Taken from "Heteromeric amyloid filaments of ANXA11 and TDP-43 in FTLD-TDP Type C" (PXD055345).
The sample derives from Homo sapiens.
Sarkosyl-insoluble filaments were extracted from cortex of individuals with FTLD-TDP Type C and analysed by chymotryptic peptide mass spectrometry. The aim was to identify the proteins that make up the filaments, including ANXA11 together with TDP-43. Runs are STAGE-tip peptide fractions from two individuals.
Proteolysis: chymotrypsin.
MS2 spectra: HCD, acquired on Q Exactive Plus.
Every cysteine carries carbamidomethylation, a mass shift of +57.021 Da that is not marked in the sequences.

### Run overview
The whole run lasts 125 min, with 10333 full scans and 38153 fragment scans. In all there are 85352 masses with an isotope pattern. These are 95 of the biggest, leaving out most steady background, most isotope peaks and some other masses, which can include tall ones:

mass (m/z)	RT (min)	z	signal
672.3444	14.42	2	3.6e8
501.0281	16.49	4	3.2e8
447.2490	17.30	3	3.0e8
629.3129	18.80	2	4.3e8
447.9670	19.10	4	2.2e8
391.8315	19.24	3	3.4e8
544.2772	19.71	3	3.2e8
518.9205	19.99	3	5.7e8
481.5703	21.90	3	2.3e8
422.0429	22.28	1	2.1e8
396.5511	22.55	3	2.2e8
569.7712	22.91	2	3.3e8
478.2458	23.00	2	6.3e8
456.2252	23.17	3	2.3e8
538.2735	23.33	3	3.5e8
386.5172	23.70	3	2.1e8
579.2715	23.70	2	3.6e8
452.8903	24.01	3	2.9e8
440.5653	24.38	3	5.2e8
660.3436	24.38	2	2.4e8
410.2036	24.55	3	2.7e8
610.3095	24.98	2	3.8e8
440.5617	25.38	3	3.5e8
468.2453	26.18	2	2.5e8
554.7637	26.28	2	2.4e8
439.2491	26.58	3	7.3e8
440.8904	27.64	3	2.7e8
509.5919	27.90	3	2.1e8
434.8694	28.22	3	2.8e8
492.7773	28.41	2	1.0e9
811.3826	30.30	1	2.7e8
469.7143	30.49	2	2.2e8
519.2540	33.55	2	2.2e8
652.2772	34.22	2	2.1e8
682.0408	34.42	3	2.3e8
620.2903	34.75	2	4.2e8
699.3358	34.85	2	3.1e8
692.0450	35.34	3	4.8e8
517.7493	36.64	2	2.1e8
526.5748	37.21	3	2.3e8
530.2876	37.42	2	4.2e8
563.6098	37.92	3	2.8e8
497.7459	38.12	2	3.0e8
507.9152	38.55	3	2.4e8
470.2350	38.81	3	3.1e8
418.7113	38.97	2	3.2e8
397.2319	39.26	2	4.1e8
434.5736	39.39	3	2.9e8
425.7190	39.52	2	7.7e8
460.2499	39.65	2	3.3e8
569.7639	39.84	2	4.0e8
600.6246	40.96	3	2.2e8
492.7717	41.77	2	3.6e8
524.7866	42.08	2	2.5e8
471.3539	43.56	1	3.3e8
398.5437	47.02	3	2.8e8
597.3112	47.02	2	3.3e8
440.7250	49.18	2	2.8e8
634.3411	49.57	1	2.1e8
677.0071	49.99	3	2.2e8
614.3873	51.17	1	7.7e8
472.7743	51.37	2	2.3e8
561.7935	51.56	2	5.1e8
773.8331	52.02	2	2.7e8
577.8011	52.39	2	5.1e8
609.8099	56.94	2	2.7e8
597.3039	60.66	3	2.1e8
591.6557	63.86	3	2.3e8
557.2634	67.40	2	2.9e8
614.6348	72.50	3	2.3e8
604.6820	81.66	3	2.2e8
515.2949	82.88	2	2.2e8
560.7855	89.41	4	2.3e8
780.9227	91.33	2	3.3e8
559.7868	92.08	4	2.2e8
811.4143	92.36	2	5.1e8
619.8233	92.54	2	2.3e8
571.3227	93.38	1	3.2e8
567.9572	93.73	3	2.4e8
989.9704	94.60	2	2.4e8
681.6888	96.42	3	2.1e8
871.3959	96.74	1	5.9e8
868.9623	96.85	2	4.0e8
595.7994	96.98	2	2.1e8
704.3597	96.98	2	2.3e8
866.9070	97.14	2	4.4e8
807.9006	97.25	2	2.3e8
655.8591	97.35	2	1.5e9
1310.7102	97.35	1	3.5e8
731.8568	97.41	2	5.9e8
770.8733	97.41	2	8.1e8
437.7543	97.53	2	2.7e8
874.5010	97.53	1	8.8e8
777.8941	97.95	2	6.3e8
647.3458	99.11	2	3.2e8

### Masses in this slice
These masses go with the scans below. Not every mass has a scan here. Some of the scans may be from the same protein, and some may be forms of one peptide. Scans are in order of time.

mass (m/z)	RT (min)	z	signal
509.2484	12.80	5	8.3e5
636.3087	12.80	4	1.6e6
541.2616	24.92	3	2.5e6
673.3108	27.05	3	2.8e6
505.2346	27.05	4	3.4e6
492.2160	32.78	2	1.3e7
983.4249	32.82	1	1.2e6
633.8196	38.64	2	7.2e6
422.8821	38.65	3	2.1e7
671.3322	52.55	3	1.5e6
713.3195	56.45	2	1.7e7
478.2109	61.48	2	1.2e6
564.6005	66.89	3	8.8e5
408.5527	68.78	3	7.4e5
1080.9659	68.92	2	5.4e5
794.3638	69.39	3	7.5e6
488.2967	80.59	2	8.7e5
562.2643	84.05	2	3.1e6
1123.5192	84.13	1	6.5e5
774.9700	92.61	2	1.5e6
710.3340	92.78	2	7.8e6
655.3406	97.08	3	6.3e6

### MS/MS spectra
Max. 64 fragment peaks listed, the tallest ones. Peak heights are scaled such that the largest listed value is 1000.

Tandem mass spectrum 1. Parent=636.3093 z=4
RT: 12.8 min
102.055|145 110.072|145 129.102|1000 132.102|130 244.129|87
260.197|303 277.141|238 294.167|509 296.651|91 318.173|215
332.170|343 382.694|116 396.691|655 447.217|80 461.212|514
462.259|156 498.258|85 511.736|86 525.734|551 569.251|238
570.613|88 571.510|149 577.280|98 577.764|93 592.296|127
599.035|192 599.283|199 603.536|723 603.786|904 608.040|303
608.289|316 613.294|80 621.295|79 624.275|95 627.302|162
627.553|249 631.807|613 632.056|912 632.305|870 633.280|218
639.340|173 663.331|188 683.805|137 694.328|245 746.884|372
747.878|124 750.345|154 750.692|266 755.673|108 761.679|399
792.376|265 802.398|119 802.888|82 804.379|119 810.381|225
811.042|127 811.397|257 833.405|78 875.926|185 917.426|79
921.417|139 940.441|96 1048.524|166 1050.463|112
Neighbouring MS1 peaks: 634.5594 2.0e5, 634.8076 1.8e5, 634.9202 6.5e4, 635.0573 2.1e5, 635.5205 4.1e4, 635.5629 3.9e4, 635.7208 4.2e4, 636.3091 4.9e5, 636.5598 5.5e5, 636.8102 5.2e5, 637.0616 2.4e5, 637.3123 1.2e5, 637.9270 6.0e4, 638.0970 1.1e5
Proposed sequence: HRPGSGAEEESQTKSKQQDSDKL 0.99
Protein: Guided entry of tail-anchored proteins factor CAMLG (CAMLG, P49069)
Peak assignments: imm E 102.055 | imm H 110.072 | y(1) 132.102 | internal DK 244.129 | y(2) 260.197 | b(2)-NH3 277.141 | b(2) 294.167 | b(6)++ 296.651 | b(7)++ 332.170 | b(8)++ 396.691 | b(9)++ 461.212 | y(4) 462.259 | y(13)+++ 498.258 | b(10)++ 525.734 | b(11)++ 569.251 | b(16)+++ 570.613 | y(5) 577.280 | b(6) 592.296 | b(17)+++ 613.294 | b(12)-H2O++ 624.275 | y(16)+++ 627.302 | precursor-H2O++++ 631.807 | precursor-NH3++++ 632.056 | precursor-NH3++++ isotope 632.305 | b(12)++ 633.280 | y(11)++ 639.340 | b(7) 663.331 | b(13)++ 683.805 | b(19)+++ 694.328 | y(13)++ 746.884 | b(21)+++ 761.679 | b(8) 792.376 | y(14)-NH3++ 802.888 | b(22)+++ 804.379 | y(7) 833.405 | y(15)++ 875.926 | b(9) 921.417 | y(16)++ 940.441 | y(9) 1048.524 | b(10) 1050.463

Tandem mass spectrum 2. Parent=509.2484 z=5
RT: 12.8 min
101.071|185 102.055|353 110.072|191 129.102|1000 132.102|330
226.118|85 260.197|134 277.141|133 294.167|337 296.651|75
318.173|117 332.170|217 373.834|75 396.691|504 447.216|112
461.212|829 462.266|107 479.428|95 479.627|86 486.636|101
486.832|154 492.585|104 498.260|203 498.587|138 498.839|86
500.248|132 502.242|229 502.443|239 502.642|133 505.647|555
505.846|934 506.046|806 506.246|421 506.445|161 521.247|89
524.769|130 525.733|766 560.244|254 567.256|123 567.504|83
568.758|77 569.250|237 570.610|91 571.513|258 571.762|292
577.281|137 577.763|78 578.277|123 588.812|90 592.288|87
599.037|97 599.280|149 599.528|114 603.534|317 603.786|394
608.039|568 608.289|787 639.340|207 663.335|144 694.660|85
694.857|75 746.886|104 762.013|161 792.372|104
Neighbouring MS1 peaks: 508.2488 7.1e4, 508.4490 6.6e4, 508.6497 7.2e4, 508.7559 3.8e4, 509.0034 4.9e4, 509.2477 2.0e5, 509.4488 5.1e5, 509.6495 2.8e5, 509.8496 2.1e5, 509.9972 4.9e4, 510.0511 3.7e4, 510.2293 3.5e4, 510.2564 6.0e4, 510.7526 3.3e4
The same neutral mass as scan 1, at another charge and at about the same time. Recurring here: scan 1's b(11)++, b(16)+++, y(1), y(2), y(5), y(11)++, y(13)++ and y(13)+++.
Proposed sequence: HRPGSGAEEESQTKSKQQDSDKL 0.99
Protein: Guided entry of tail-anchored proteins factor CAMLG (CAMLG, P49069)
Peak assignments: imm Q 101.071 | imm E 102.055 | imm H 110.072 | y(1) 132.102 | y(2) 260.197 | b(2)-NH3 277.141 | b(2) 294.167 | b(6)++ 296.651 | b(7)++ 332.170 | b(8)++ 396.691 | b(9)++ 461.212 | y(13)+++ 498.260 | internal KQQD 500.248 | precursor-H2O^5 505.647 | precursor-NH3^5 505.846 | precursor-NH3^5 isotope 506.046 | precursor-NH3^5 2nd isotope 506.246 | precursor-NH3^5 3rd isotope 506.445 | y(9)++ 524.769 | b(10)++ 525.733 | b(11)-H2O++ 560.244 | b(11)++ 569.250 | b(16)+++ 570.610 | y(5) 577.281 | y(10)++ 588.812 | b(6) 592.288 | y(11)++ 639.340 | b(7) 663.335 | y(12)-NH3++ 694.857 | y(13)++ 746.886 | b(8) 792.372

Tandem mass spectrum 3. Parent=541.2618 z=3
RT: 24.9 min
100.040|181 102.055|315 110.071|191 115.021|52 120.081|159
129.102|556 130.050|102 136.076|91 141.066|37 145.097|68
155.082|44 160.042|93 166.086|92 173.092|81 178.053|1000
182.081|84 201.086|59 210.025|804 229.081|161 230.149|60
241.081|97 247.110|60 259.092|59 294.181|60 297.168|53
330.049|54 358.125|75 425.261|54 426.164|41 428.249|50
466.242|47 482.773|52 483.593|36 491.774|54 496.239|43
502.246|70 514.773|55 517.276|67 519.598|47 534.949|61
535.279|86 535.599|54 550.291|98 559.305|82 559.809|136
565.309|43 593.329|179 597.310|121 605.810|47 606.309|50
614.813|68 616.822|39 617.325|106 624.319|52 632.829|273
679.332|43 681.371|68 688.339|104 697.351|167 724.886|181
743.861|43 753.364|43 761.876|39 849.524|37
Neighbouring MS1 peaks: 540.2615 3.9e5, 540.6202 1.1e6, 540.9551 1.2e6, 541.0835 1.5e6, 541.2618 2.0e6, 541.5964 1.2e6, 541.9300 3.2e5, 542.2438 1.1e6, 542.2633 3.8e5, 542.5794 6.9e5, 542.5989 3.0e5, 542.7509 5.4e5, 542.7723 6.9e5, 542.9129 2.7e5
Proposed sequence: (+42.01)-GEEANDDKKPTTKF 0.99
Protein: Polyribonucleotide 5'-hydroxyl-kinase Clp1 (CLP1, Q92989)
Peak assignments: b(1) 100.040 | imm E 102.055 | imm F 120.081 | y(1) 166.086 | a(2) 201.086 | b(2) 229.081 | y(2) 294.181 | y(5)++ 297.168 | b(3) 358.125 | y(7)++ 425.261 | internal KPTT 428.249 | y(8)++ 482.773 | y(5) 593.329 | y(10)++ 597.310 | y(11)-NH3++ 624.319 | y(11)++ 632.829 | y(12)-H2O++ 688.339 | y(12)++ 697.351 | y(13)-NH3++ 753.364 | y(13)++ 761.876 | y(7) 849.524

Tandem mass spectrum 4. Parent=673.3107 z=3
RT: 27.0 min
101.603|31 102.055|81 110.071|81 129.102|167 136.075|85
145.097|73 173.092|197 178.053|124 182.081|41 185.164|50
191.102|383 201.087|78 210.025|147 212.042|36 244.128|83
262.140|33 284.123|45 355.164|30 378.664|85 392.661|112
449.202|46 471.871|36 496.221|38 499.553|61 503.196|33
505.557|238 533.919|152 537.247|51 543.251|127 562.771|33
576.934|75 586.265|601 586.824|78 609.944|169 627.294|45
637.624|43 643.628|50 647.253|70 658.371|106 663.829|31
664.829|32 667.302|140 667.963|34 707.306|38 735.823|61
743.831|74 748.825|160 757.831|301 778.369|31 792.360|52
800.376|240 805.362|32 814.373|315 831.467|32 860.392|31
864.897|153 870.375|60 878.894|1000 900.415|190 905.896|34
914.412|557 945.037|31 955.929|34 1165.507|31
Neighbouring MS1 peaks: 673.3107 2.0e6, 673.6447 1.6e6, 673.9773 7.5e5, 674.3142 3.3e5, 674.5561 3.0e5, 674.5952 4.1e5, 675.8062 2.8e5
Proposed sequence: RCGESGHLARECTIEATA 0.99
Protein: CCHC-type zinc finger nucleic acid binding protein (CNBP, P62633)
Peak assignments: imm E 102.055 | imm H 110.071 | y(2)-H2O 173.092 | y(2) 191.102 | internal EA 201.087 | y(3)-H2O 244.128 | y(3) 262.140 | b(7)++ 392.661 | b(8)++ 449.202 | b(10)++ 562.771 | b(11)++ 627.294 | b(6) 647.253 | precursor-H2O+++ 667.302 | b(12)++ 707.306 | b(13)-H2O++ 748.825 | b(13)++ 757.831 | b(14)-H2O++ 805.362 | b(14)++ 814.373 | b(15)-NH3++ 870.375 | b(15)++ 878.894 | b(16)-NH3++ 905.896 | b(16)++ 914.412 | b(17)-H2O++ 955.929

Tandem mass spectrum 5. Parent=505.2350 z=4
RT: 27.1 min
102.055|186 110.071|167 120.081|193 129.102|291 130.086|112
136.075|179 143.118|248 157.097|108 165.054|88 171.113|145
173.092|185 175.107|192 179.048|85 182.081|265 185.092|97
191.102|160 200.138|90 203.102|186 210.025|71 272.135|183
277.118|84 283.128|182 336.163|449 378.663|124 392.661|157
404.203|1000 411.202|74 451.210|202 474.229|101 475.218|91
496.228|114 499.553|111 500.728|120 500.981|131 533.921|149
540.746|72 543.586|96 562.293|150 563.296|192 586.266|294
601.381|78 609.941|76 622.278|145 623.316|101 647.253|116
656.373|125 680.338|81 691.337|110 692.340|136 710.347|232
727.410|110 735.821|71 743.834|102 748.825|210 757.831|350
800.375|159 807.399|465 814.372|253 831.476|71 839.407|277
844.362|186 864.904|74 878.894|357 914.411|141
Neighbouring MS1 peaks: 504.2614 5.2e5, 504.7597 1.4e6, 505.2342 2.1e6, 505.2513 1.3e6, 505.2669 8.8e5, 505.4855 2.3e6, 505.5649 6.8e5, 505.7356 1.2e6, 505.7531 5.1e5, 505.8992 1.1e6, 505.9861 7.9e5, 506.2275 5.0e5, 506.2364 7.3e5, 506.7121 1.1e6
The same neutral mass as scan 4, at another charge and at about the same time. Recurring here: that scan's b(6), b(7)++, b(13)++, b(14)++, b(15)++, b(16)++ and y(2).
Proposed sequence: RCGESGHLARECTIEATA 0.90
Protein: CCHC-type zinc finger nucleic acid binding protein (CNBP, P62633)
Peak assignments: imm E 102.055 | imm H 110.071 | y(2)-H2O 173.092 | y(2) 191.102 | b(7)++ 392.661 | precursor-H2O++++ 500.728 | precursor-NH3++++ 500.981 | b(15)+++ 586.266 | b(16)+++ 609.941 | b(6) 647.253 | b(13)-H2O++ 748.825 | b(13)++ 757.831 | b(14)++ 814.372 | b(15)++ 878.894 | b(16)++ 914.411

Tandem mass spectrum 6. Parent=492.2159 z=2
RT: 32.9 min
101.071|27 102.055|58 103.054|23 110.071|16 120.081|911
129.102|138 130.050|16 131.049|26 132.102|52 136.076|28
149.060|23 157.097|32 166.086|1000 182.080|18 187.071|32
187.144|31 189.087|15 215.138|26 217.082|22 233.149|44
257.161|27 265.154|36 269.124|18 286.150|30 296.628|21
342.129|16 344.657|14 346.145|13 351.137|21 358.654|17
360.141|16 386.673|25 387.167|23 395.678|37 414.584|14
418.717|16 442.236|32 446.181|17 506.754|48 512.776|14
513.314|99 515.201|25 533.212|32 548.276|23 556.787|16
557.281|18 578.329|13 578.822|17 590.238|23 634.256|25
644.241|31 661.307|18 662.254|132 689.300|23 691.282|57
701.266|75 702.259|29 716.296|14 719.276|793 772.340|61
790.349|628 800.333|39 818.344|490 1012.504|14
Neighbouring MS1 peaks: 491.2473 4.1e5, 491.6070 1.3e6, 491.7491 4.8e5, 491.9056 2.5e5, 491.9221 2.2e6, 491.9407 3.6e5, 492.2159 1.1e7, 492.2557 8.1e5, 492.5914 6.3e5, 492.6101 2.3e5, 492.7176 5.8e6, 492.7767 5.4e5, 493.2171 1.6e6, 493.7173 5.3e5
Proposed sequence: ERCSEGVF 0.99
Protein: Splicing factor, proline- and glutamine-rich (SFPQ, P23246)
Peak assignments: a(1) 102.055 | imm F 120.081 | internal GV-CO 129.102 | internal GV 157.097 | y(1) 166.086 | internal EG 187.071 | internal SE-CO 189.087 | internal SE 217.082 | y(2) 265.154 | b(2)-NH3 269.124 | b(2) 286.150 | b(6)-H2O++ 351.137 | b(6)++ 360.141 | b(3) 446.181 | b(4)-H2O 515.201 | b(4) 533.212 | a(5) 634.256 | b(5)-H2O 644.241 | b(5) 662.254 | a(6) 691.282 | b(6)-H2O 701.266 | b(6) 719.276 | a(7) 790.349 | b(7)-H2O 800.333 | b(7) 818.344

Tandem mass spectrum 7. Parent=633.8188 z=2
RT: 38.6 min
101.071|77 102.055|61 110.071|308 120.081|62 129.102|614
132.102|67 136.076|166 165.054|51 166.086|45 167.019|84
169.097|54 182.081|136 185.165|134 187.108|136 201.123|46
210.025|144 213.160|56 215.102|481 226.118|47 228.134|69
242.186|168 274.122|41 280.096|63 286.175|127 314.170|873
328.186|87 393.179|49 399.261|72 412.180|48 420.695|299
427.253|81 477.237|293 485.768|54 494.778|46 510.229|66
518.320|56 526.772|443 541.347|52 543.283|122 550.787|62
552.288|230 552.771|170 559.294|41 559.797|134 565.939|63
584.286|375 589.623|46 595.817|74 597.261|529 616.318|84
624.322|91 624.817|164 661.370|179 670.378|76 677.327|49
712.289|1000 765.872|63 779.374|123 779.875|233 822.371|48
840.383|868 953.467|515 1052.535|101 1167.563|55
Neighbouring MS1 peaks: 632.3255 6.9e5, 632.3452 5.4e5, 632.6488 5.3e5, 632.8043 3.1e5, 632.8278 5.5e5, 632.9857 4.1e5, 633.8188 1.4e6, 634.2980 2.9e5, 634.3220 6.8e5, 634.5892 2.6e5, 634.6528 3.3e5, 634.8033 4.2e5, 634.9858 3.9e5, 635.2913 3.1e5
Proposed sequence: VDVLKDSGRDY 0.99
Protein: Apolipoprotein A-I (APOA1, P02647)
Peak assignments: imm Y 136.076 | y(1) 182.081 | internal VL-CO 185.165 | a(2) 187.108 | internal VL 213.160 | b(2) 215.102 | internal LK 242.186 | a(3) 286.175 | b(3) 314.170 | internal DVL 328.186 | a(4) 399.261 | y(7)-NH3++ 412.180 | y(7)++ 420.695 | b(4) 427.253 | y(8)++ 477.237 | b(9)++ 485.768 | y(4) 510.229 | y(9)++ 526.772 | b(10)++ 543.283 | y(10)++ 584.286 | y(5) 597.261 | precursor-H2O++ 624.817 | b(6) 670.378 | y(6) 712.289 | y(7)-H2O 822.371 | y(7) 840.383 | y(8) 953.467 | y(9) 1052.535 | y(10) 1167.563

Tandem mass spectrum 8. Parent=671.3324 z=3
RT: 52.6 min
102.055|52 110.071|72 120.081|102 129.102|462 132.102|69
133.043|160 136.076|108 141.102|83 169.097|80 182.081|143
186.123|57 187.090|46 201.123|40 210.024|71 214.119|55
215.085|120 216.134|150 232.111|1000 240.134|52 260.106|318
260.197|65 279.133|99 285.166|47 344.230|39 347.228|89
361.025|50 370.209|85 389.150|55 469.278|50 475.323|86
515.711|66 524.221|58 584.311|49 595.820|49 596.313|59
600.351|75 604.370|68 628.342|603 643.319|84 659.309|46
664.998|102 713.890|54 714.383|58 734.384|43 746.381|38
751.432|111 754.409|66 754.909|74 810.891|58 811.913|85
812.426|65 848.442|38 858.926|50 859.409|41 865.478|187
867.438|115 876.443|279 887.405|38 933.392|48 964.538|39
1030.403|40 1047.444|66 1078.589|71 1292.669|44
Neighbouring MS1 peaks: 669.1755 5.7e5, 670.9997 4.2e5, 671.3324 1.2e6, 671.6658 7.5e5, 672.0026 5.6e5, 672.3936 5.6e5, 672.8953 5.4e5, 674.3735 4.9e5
Proposed sequence: CVEDSKDVNVNFEKSKL via the M+1 peak 0.99
Protein: Prostaglandin E synthase 3 (PTGES3, Q15185)
Peak assignments: imm E 102.055 | imm F 120.081 | y(1) 132.102 | a(1) 133.043 | internal VN-CO 186.123 | internal VN 214.119 | internal SK 216.134 | a(2) 232.111 | b(2) 260.106 | y(2) 260.197 | internal KSK 344.230 | y(3) 347.228 | b(3) 389.150 | y(4) 475.323 | b(9)-NH3++ 515.711 | b(9)++ 524.221 | y(5) 604.370 | precursor-H2O+++ 664.998 | y(6) 751.432 | y(13)++ 754.409 | y(13)++ isotope 754.909 | y(14)++ 811.913 | y(7)-NH3 848.442 | y(7) 865.478 | y(15)-H2O++ 867.438 | y(15)++ 876.443 | b(8) 933.392 | y(8) 964.538 | b(9)-NH3 1030.403 | b(9) 1047.444 | y(9) 1078.589 | y(11) 1292.669

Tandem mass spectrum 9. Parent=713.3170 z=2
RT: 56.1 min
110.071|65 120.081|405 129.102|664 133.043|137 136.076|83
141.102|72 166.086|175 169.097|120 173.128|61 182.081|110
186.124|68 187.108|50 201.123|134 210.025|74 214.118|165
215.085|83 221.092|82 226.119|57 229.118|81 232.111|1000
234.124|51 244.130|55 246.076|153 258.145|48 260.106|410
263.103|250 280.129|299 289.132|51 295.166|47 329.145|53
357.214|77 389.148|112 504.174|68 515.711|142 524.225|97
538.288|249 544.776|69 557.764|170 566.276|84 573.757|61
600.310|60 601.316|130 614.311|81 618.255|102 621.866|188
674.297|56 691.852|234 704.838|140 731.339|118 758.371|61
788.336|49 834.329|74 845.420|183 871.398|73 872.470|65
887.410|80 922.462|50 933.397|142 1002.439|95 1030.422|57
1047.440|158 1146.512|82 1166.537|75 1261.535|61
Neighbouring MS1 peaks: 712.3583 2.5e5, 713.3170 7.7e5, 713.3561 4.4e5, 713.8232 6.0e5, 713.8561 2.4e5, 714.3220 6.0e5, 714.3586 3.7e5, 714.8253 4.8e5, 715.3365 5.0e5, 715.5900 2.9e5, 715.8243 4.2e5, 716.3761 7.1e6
Proposed sequence: CVEDSKDVNVNF 0.99
Protein: Prostaglandin E synthase 3 (PTGES3, Q15185)
Peak assignments: imm F 120.081 | a(1) 133.043 | y(1) 166.086 | internal VN-CO 186.124 | internal VE-CO 201.123 | internal VN 214.118 | internal VE 229.118 | a(2) 232.111 | internal KD 244.130 | b(2) 260.106 | y(2)-NH3 263.103 | y(2) 280.129 | internal DVN 329.145 | b(3) 389.148 | b(4) 504.174 | b(9)-NH3++ 515.711 | b(9)++ 524.225 | b(10)++ 573.757 | b(7) 834.329 | y(8) 922.462 | b(8) 933.397 | b(9)-NH3 1030.422 | b(9) 1047.440 | b(10) 1146.512 | y(10) 1166.537

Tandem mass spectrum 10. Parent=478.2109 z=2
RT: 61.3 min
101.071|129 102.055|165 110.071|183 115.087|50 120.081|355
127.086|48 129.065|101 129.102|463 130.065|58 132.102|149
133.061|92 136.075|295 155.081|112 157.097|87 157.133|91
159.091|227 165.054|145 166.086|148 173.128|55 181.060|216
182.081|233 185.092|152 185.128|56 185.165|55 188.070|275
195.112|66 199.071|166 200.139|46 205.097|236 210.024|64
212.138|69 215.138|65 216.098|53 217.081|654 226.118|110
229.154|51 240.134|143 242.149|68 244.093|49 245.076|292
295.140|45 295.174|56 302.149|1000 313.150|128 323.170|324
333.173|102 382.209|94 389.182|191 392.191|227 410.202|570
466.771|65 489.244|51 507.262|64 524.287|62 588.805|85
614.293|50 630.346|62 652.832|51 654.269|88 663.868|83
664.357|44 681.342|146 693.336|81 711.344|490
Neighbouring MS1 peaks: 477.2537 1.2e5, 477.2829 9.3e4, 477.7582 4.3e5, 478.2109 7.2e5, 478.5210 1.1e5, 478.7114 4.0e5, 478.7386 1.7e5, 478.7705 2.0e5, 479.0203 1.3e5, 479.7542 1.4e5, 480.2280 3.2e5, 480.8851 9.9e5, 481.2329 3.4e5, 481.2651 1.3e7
Proposed sequence: DEPPQSPW 0.90
Protein: Apolipoprotein A-I (APOA1, P02647)
Peak assignments: imm Q 101.071 | imm E 102.055 | imm W 159.091 | y(1) 205.097 | a(2) 217.081 | b(2) 245.076 | internal PQS-H2O 295.140 | y(2) 302.149 | internal PQS 313.150 | internal PPQ 323.170 | y(3) 389.182 | internal PPQS 410.202 | y(5) 614.293 | b(6) 654.269 | y(6)-H2O 693.336 | y(6) 711.344

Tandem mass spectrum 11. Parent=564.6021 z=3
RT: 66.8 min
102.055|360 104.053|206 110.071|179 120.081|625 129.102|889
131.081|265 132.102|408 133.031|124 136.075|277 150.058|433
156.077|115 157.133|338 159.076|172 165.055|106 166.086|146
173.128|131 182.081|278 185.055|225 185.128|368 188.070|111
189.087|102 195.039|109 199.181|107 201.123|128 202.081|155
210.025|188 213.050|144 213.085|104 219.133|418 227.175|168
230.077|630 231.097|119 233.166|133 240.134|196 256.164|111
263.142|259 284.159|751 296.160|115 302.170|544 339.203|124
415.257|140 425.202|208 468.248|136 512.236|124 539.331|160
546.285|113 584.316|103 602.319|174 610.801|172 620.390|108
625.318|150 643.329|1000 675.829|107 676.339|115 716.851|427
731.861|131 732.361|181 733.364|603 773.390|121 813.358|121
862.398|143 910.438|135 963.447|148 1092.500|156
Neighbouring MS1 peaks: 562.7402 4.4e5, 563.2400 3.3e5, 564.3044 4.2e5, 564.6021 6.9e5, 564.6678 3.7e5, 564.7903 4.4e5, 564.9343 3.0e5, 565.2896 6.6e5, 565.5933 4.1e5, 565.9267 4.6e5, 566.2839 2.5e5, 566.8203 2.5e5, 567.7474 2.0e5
Proposed sequence: DNLEKETEGLRQEM 0.99
Protein: Apolipoprotein A-I (APOA1, P02647)
Peak assignments: imm E 102.055 | imm M 104.053 | y(1) 150.058 | a(2) 202.081 | b(2)-NH3 213.050 | b(2) 230.077 | y(10)++ 610.801 | b(11)++ 643.329 | y(5) 676.339 | y(12)++ 731.861 | y(12)++ isotope 732.361 | y(6) 733.364 | b(7)-NH3 813.358 | y(7) 862.398 | y(8) 963.447 | y(9) 1092.500

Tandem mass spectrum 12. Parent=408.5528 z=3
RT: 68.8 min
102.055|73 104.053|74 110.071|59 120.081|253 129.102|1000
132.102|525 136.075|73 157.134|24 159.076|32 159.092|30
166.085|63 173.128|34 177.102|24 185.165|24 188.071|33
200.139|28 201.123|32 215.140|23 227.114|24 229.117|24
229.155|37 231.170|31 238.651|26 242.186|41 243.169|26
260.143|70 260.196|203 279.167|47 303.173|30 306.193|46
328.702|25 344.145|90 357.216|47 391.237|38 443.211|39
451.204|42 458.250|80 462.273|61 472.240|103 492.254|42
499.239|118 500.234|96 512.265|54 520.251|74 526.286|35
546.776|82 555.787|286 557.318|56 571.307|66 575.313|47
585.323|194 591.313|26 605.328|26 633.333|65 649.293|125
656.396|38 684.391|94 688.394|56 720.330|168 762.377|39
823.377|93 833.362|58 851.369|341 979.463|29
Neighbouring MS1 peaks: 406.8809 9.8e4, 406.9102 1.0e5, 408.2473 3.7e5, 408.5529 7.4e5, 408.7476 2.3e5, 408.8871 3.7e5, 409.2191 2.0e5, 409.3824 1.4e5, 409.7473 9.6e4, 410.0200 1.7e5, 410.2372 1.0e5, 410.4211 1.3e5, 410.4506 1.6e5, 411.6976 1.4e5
Proposed sequence: LSRFEEAMKL 0.99
Protein: Guided entry of tail-anchored proteins factor CAMLG (CAMLG, P49069)
Peak assignments: imm E 102.055 | imm M 104.053 | imm F 120.081 | y(1) 132.102 | a(2) 173.128 | b(2) 201.123 | y(2)-H2O 242.186 | y(2)-NH3 243.169 | y(2) 260.196 | y(3) 391.237 | y(4) 462.273 | y(8)++ 512.265 | internal SRFE 520.251 | b(9)++ 546.776 | y(9)++ 555.787 | y(5) 591.313 | b(5) 633.333 | b(6) 762.377

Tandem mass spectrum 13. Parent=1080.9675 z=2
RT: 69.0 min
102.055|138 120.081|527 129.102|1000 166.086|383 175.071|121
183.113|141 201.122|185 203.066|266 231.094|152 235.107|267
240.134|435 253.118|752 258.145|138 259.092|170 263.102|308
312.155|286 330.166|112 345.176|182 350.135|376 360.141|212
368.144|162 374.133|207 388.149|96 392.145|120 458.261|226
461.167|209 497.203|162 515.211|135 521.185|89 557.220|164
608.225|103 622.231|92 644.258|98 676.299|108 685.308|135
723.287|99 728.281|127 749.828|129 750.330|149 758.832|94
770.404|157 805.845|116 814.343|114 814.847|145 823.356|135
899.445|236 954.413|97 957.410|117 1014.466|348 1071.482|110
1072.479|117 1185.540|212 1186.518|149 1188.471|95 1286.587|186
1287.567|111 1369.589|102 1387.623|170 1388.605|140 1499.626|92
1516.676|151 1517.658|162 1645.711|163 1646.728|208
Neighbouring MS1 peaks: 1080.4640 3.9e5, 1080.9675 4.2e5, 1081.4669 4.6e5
Proposed sequence: ISEKPSQEDGNTTEEFDSF via the M+1 peak 0.99
Protein: Guided entry of tail-anchored proteins factor CAMLG (CAMLG, P49069)
Peak assignments: imm E 102.055 | imm F 120.081 | y(1) 166.086 | internal DS-CO 175.071 | b(2)-H2O 183.113 | b(2) 201.122 | internal DS 203.066 | y(2)-H2O 235.107 | internal EK-H2O 240.134 | y(2) 253.118 | internal EK 258.145 | internal EE 259.092 | internal FD 263.102 | b(3)-H2O 312.155 | b(3) 330.166 | internal SEK 345.176 | y(3)-H2O 350.135 | internal TEE 360.141 | y(3) 368.144 | internal EFD-H2O 374.133 | internal EFD 392.145 | b(4) 458.261 | y(4)-H2O 497.203 | y(4) 515.211 | internal EEFD 521.185 | internal PSQED 557.220 | y(5) 644.258 | b(13)-H2O++ 685.308 | b(14)-H2O++ 749.828 | b(14)-NH3++ 750.330 | b(14)++ 758.832 | b(7) 770.404 | b(15)-H2O++ 814.343 | b(15)-NH3++ 814.847 | b(15)++ 823.356 | b(8) 899.445 | b(17)++ 954.413 | b(9) 1014.466 | b(10) 1071.482 | b(10) isotope 1072.479 | b(11) 1185.540 | b(12) 1286.587 | b(13) 1387.623 | b(14)-NH3 1499.626 | b(14) 1516.676 | b(15) 1645.711 | b(15) isotope 1646.728

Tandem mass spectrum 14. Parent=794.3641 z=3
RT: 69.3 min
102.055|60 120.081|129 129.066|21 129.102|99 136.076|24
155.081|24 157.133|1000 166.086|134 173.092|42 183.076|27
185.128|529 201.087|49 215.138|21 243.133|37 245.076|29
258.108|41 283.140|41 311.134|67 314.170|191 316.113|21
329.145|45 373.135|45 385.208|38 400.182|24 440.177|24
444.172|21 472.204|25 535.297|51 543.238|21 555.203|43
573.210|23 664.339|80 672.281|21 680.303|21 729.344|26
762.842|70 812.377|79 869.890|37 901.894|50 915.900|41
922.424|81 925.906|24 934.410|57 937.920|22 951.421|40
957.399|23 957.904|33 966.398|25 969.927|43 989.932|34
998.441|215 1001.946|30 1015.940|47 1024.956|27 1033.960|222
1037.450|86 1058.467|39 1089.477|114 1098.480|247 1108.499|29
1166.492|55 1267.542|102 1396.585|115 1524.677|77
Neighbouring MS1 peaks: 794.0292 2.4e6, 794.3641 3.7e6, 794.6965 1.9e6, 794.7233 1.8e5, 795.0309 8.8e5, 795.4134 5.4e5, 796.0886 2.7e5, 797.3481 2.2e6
Proposed sequence: unidentified

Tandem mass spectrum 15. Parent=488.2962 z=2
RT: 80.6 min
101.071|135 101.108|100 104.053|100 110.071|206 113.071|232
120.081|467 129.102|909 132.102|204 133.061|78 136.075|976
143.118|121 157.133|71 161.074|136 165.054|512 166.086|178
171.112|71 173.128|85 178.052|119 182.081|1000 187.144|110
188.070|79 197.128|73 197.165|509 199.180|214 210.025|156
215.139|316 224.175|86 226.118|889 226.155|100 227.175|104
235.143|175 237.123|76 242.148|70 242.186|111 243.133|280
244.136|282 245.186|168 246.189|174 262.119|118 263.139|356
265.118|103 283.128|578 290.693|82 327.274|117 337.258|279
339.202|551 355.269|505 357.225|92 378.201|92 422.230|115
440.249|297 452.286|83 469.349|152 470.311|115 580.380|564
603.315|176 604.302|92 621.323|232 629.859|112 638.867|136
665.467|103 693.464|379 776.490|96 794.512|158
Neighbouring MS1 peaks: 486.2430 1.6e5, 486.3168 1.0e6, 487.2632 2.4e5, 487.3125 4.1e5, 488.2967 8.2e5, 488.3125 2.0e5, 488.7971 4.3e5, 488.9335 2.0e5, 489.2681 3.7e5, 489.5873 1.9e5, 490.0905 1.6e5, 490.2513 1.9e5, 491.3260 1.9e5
Proposed sequence: KLLPQLTY 0.99
Protein: Acidic leucine-rich nuclear phosphoprotein 32 family member A (ANP32A, P39687) (or a close relative)
Peak assignments: imm Q 101.071 | a(1) 101.108 | imm Y 136.075 | y(1) 182.081 | b(2)-H2O 224.175 | b(2) 242.186 | y(2)-H2O 265.118 | y(2) 283.128 | b(5)++ 290.693 | a(3) 327.274 | b(3)-H2O 337.258 | internal LPQ 339.202 | b(3) 355.269 | y(3)-H2O 378.201 | internal PQLT 440.249 | internal LLPQ 452.286 | b(5) 580.380 | y(5)-H2O 603.315 | y(5)-NH3 604.302 | y(5) 621.323 | a(6) 665.467 | b(6) 693.464 | b(7) 794.512

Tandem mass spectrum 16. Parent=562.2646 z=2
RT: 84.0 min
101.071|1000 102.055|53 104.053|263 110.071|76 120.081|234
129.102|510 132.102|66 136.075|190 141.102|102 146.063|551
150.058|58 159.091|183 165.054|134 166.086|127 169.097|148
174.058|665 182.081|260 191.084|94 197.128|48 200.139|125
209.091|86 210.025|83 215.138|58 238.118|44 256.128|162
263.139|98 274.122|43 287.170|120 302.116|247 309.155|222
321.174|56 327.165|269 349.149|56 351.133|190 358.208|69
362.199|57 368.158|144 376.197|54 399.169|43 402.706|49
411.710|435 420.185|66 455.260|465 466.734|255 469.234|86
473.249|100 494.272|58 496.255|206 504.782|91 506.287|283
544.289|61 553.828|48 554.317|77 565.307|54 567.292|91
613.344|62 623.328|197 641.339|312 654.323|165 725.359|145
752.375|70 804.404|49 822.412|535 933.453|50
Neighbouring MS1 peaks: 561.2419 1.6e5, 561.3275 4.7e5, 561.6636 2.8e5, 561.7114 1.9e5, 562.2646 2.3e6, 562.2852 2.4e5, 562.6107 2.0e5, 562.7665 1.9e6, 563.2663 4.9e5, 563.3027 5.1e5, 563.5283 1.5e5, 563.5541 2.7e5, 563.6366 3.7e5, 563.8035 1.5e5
Proposed sequence: (+42.01)-MQPASAKWY 0.99
Protein: Prostaglandin E synthase 3 (PTGES3, Q15185)
Peak assignments: imm Q 101.071 | imm M 104.053 | imm Y 136.075 | internal PA-CO 141.102 | a(1) 146.063 | imm W 159.091 | internal PA 169.097 | b(1) 174.058 | y(1) 182.081 | internal AK 200.139 | internal PAS-H2O 238.118 | internal PAS 256.128 | a(2) 274.122 | internal SAK 287.170 | b(2) 302.116 | internal PASA 327.165 | internal ASAK 358.208 | y(2) 368.158 | b(3) 399.169 | y(7)-H2O++ 402.706 | y(7)++ 411.710 | internal PASAK 455.260 | y(8)-H2O++ 466.734 | internal SAKW 473.249 | y(3) 496.255 | y(4) 567.292 | internal PASAKW 641.339 | y(5) 654.323 | y(6) 725.359 | y(7)-H2O 804.404 | y(7) 822.412 | y(8)-NH3 933.453

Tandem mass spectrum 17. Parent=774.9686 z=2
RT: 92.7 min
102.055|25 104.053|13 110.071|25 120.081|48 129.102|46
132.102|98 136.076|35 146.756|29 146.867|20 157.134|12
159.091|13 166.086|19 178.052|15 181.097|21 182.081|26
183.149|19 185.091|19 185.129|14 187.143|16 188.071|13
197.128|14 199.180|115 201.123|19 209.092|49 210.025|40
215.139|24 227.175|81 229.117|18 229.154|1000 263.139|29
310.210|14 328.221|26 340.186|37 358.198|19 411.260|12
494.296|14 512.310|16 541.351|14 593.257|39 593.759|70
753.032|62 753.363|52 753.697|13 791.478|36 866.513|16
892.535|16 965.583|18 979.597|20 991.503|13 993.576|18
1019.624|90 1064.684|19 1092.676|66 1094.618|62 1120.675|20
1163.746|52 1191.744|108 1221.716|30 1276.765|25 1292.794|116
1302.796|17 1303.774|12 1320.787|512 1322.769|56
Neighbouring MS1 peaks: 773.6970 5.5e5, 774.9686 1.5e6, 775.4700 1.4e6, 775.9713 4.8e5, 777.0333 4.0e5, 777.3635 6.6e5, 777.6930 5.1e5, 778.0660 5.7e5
Proposed sequence: LLTTTPRPVIVEPL 0.99
Protein: Splicing factor, proline- and glutamine-rich (SFPQ, P23246)
Peak assignments: imm E 102.055 | y(1) 132.102 | internal LT-CO 187.143 | internal PV 197.128 | a(2) 199.180 | internal VE-CO 201.123 | internal LT 215.139 | b(2) 227.175 | internal VE 229.117 | y(2) 229.154 | b(3)-H2O 310.210 | b(3) 328.221 | y(3)-H2O 340.186 | y(3) 358.198 | b(4)-H2O 411.260 | b(5)-H2O 512.310 | b(9) 979.597 | y(9) 1019.624 | a(10) 1064.684 | b(10) 1092.676 | y(10) 1120.675 | a(11) 1163.746 | b(11) 1191.744 | y(11) 1221.716 | a(12) 1292.794 | b(12) 1320.787 | y(12) 1322.769

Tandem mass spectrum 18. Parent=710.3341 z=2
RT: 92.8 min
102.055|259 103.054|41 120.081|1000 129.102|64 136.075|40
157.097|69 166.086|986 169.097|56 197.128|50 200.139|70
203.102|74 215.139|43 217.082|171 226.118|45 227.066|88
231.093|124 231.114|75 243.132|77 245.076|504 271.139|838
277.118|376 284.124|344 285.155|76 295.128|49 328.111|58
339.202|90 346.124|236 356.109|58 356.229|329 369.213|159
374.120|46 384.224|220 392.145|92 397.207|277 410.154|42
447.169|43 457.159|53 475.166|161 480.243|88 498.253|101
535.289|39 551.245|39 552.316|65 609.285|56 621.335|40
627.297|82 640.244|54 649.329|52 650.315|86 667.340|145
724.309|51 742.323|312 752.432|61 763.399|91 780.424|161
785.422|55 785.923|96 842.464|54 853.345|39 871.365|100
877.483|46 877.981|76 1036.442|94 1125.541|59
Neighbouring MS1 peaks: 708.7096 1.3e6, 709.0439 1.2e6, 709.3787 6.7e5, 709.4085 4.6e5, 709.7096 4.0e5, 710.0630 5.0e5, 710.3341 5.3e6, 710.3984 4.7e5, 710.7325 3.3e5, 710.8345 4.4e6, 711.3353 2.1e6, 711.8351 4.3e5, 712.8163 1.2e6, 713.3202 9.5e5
Proposed sequence: VGNLPADITEDEF 0.99
Protein: Splicing factor, proline- and glutamine-rich (SFPQ, P23246)
Peak assignments: imm E 102.055 | imm F 120.081 | a(2) 129.102 | b(2) 157.097 | y(1) 166.086 | internal PA 169.097 | internal IT-H2O 197.128 | internal IT 215.139 | internal ED-CO 217.082 | internal ED-H2O 227.066 | internal ED 245.076 | b(3) 271.139 | y(2)-H2O 277.118 | internal PAD 284.124 | internal GNL 285.155 | y(2) 295.128 | internal TED-H2O 328.111 | internal TED 346.124 | internal EDE-H2O 356.109 | a(4) 356.229 | internal EDE 374.120 | b(4) 384.224 | y(3)-H2O 392.145 | internal LPAD 397.207 | y(3) 410.154 | internal TEDE 475.166 | internal PADIT 498.253 | b(6)-NH3 535.289 | b(6) 552.316 | internal PADITE 627.297 | y(5) 640.244 | b(7)-H2O 649.329 | b(7)-NH3 650.315 | b(7) 667.340 | a(8) 752.432 | b(8)-NH3 763.399 | b(8) 780.424 | y(9) 1036.442 | b(11) 1125.541

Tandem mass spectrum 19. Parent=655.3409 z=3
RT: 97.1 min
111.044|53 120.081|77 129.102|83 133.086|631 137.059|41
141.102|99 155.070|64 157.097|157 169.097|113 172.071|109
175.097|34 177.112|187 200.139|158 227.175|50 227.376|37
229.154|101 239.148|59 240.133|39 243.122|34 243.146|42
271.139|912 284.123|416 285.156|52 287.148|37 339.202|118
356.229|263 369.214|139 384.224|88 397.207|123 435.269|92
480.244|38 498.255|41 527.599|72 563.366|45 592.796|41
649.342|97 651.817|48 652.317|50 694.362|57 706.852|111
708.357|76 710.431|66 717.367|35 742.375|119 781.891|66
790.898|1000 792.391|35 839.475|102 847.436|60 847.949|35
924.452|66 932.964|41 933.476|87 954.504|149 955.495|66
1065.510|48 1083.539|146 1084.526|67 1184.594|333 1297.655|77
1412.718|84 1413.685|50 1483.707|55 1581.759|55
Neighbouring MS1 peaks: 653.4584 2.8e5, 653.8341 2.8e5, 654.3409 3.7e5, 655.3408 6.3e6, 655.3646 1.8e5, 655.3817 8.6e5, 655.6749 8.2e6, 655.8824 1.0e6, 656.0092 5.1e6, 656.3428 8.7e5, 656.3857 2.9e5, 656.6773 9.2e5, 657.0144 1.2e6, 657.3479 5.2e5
Against scan 18, this peptide measures about 544.35 Da heavier. Shared peaks include scan 18's b(2), b(3) and b(4). Shifted by that mass: that scan's y(1) to 710.431 (y(5) here), y(2) to 839.475 (y(6) here), y(3) to 954.504 (y(7) here), y(5) to 1184.594 (y(9) here).
Proposed sequence: VGNLPADITEDEFKRLF 0.99
Protein: Splicing factor, proline- and glutamine-rich (SFPQ, P23246)
Peak assignments: imm F 120.081 | a(2) 129.102 | internal PA-CO 141.102 | b(2) 157.097 | internal PA 169.097 | internal GN 172.071 | a(3) 243.146 | b(3) 271.139 | internal PAD 284.123 | internal GNL 285.156 | a(4) 356.229 | b(4) 384.224 | internal LPAD 397.207 | y(3) 435.269 | internal PADIT 498.255 | y(4) 563.366 | y(9)++ 592.796 | y(10)++ 649.342 | y(11)++ 706.852 | y(5) 710.431 | y(12)++ 742.375 | y(13)-H2O++ 781.891 | y(13)++ 790.898 | y(6) 839.475 | y(14)++ 847.436 | y(16)-NH3++ 924.452 | y(16)++ 932.964 | y(7) 954.504 | y(8) 1083.539 | y(9) 1184.594 | y(10) 1297.655 | y(11) 1412.718

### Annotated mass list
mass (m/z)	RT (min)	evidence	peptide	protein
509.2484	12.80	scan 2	HRPGSGAEEESQTKSKQQDSDKL	CAMLG
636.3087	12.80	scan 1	HRPGSGAEEESQTKSKQQDSDKL	CAMLG
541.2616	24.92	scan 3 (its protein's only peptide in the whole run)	(+42.01)-GEEANDDKKPTTKF	CLP1 (rests on one peptide)
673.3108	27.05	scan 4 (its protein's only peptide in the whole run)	RCGESGHLARECTIEATA	CNBP (rests on one peptide)
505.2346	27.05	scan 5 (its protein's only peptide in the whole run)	RCGESGHLARECTIEATA	CNBP (rests on one peptide)
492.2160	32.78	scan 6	ERCSEGVF	SFPQ
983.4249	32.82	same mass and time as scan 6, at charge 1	ERCSEGVF	SFPQ
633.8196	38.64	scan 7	VDVLKDSGRDY	APOA1
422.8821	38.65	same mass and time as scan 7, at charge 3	VDVLKDSGRDY	APOA1
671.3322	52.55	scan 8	CVEDSKDVNVNFEKSKL via the M+1 peak	PTGES3
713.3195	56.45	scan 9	CVEDSKDVNVNF	PTGES3
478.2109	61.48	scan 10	DEPPQSPW	APOA1
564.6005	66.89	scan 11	DNLEKETEGLRQEM	APOA1
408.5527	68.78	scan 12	LSRFEEAMKL	CAMLG
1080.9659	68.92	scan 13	ISEKPSQEDGNTTEEFDSF via the M+1 peak	CAMLG
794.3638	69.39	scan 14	not assigned	-
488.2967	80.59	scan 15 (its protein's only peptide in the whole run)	KLLPQLTY	ANP32A (or a close relative) (rests on one peptide)
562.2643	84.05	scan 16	(+42.01)-MQPASAKWY	PTGES3
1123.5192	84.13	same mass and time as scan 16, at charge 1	(+42.01)-MQPASAKWY	PTGES3
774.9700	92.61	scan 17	LLTTTPRPVIVEPL	SFPQ
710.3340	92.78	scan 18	VGNLPADITEDEF	SFPQ
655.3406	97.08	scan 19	VGNLPADITEDEFKRLF	SFPQ

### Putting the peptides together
- Scans 1, 2, 12 and 13: 3 peptides of Guided entry of tail-anchored proteins factor CAMLG (CAMLG, P49069). These scans cover residues 51-73, 156-165 and 170-188 of its 296 residues.
- Scans 6, 17, 18 and 19: 4 peptides of Splicing factor, proline- and glutamine-rich (SFPQ, P23246). These scans cover residues 301-317 and 429-450 of its 707 residues.
- Scans 7, 10 and 11: 3 peptides of Apolipoprotein A-I (APOA1, P02647). These scans cover residues 25-32, 43-53 and 97-110 of its 267 residues.
- Scans 8, 9 and 16: 3 peptides of Prostaglandin E synthase 3 (PTGES3, Q15185). These scans cover residues 1-9 and 20-36 of its 160 residues.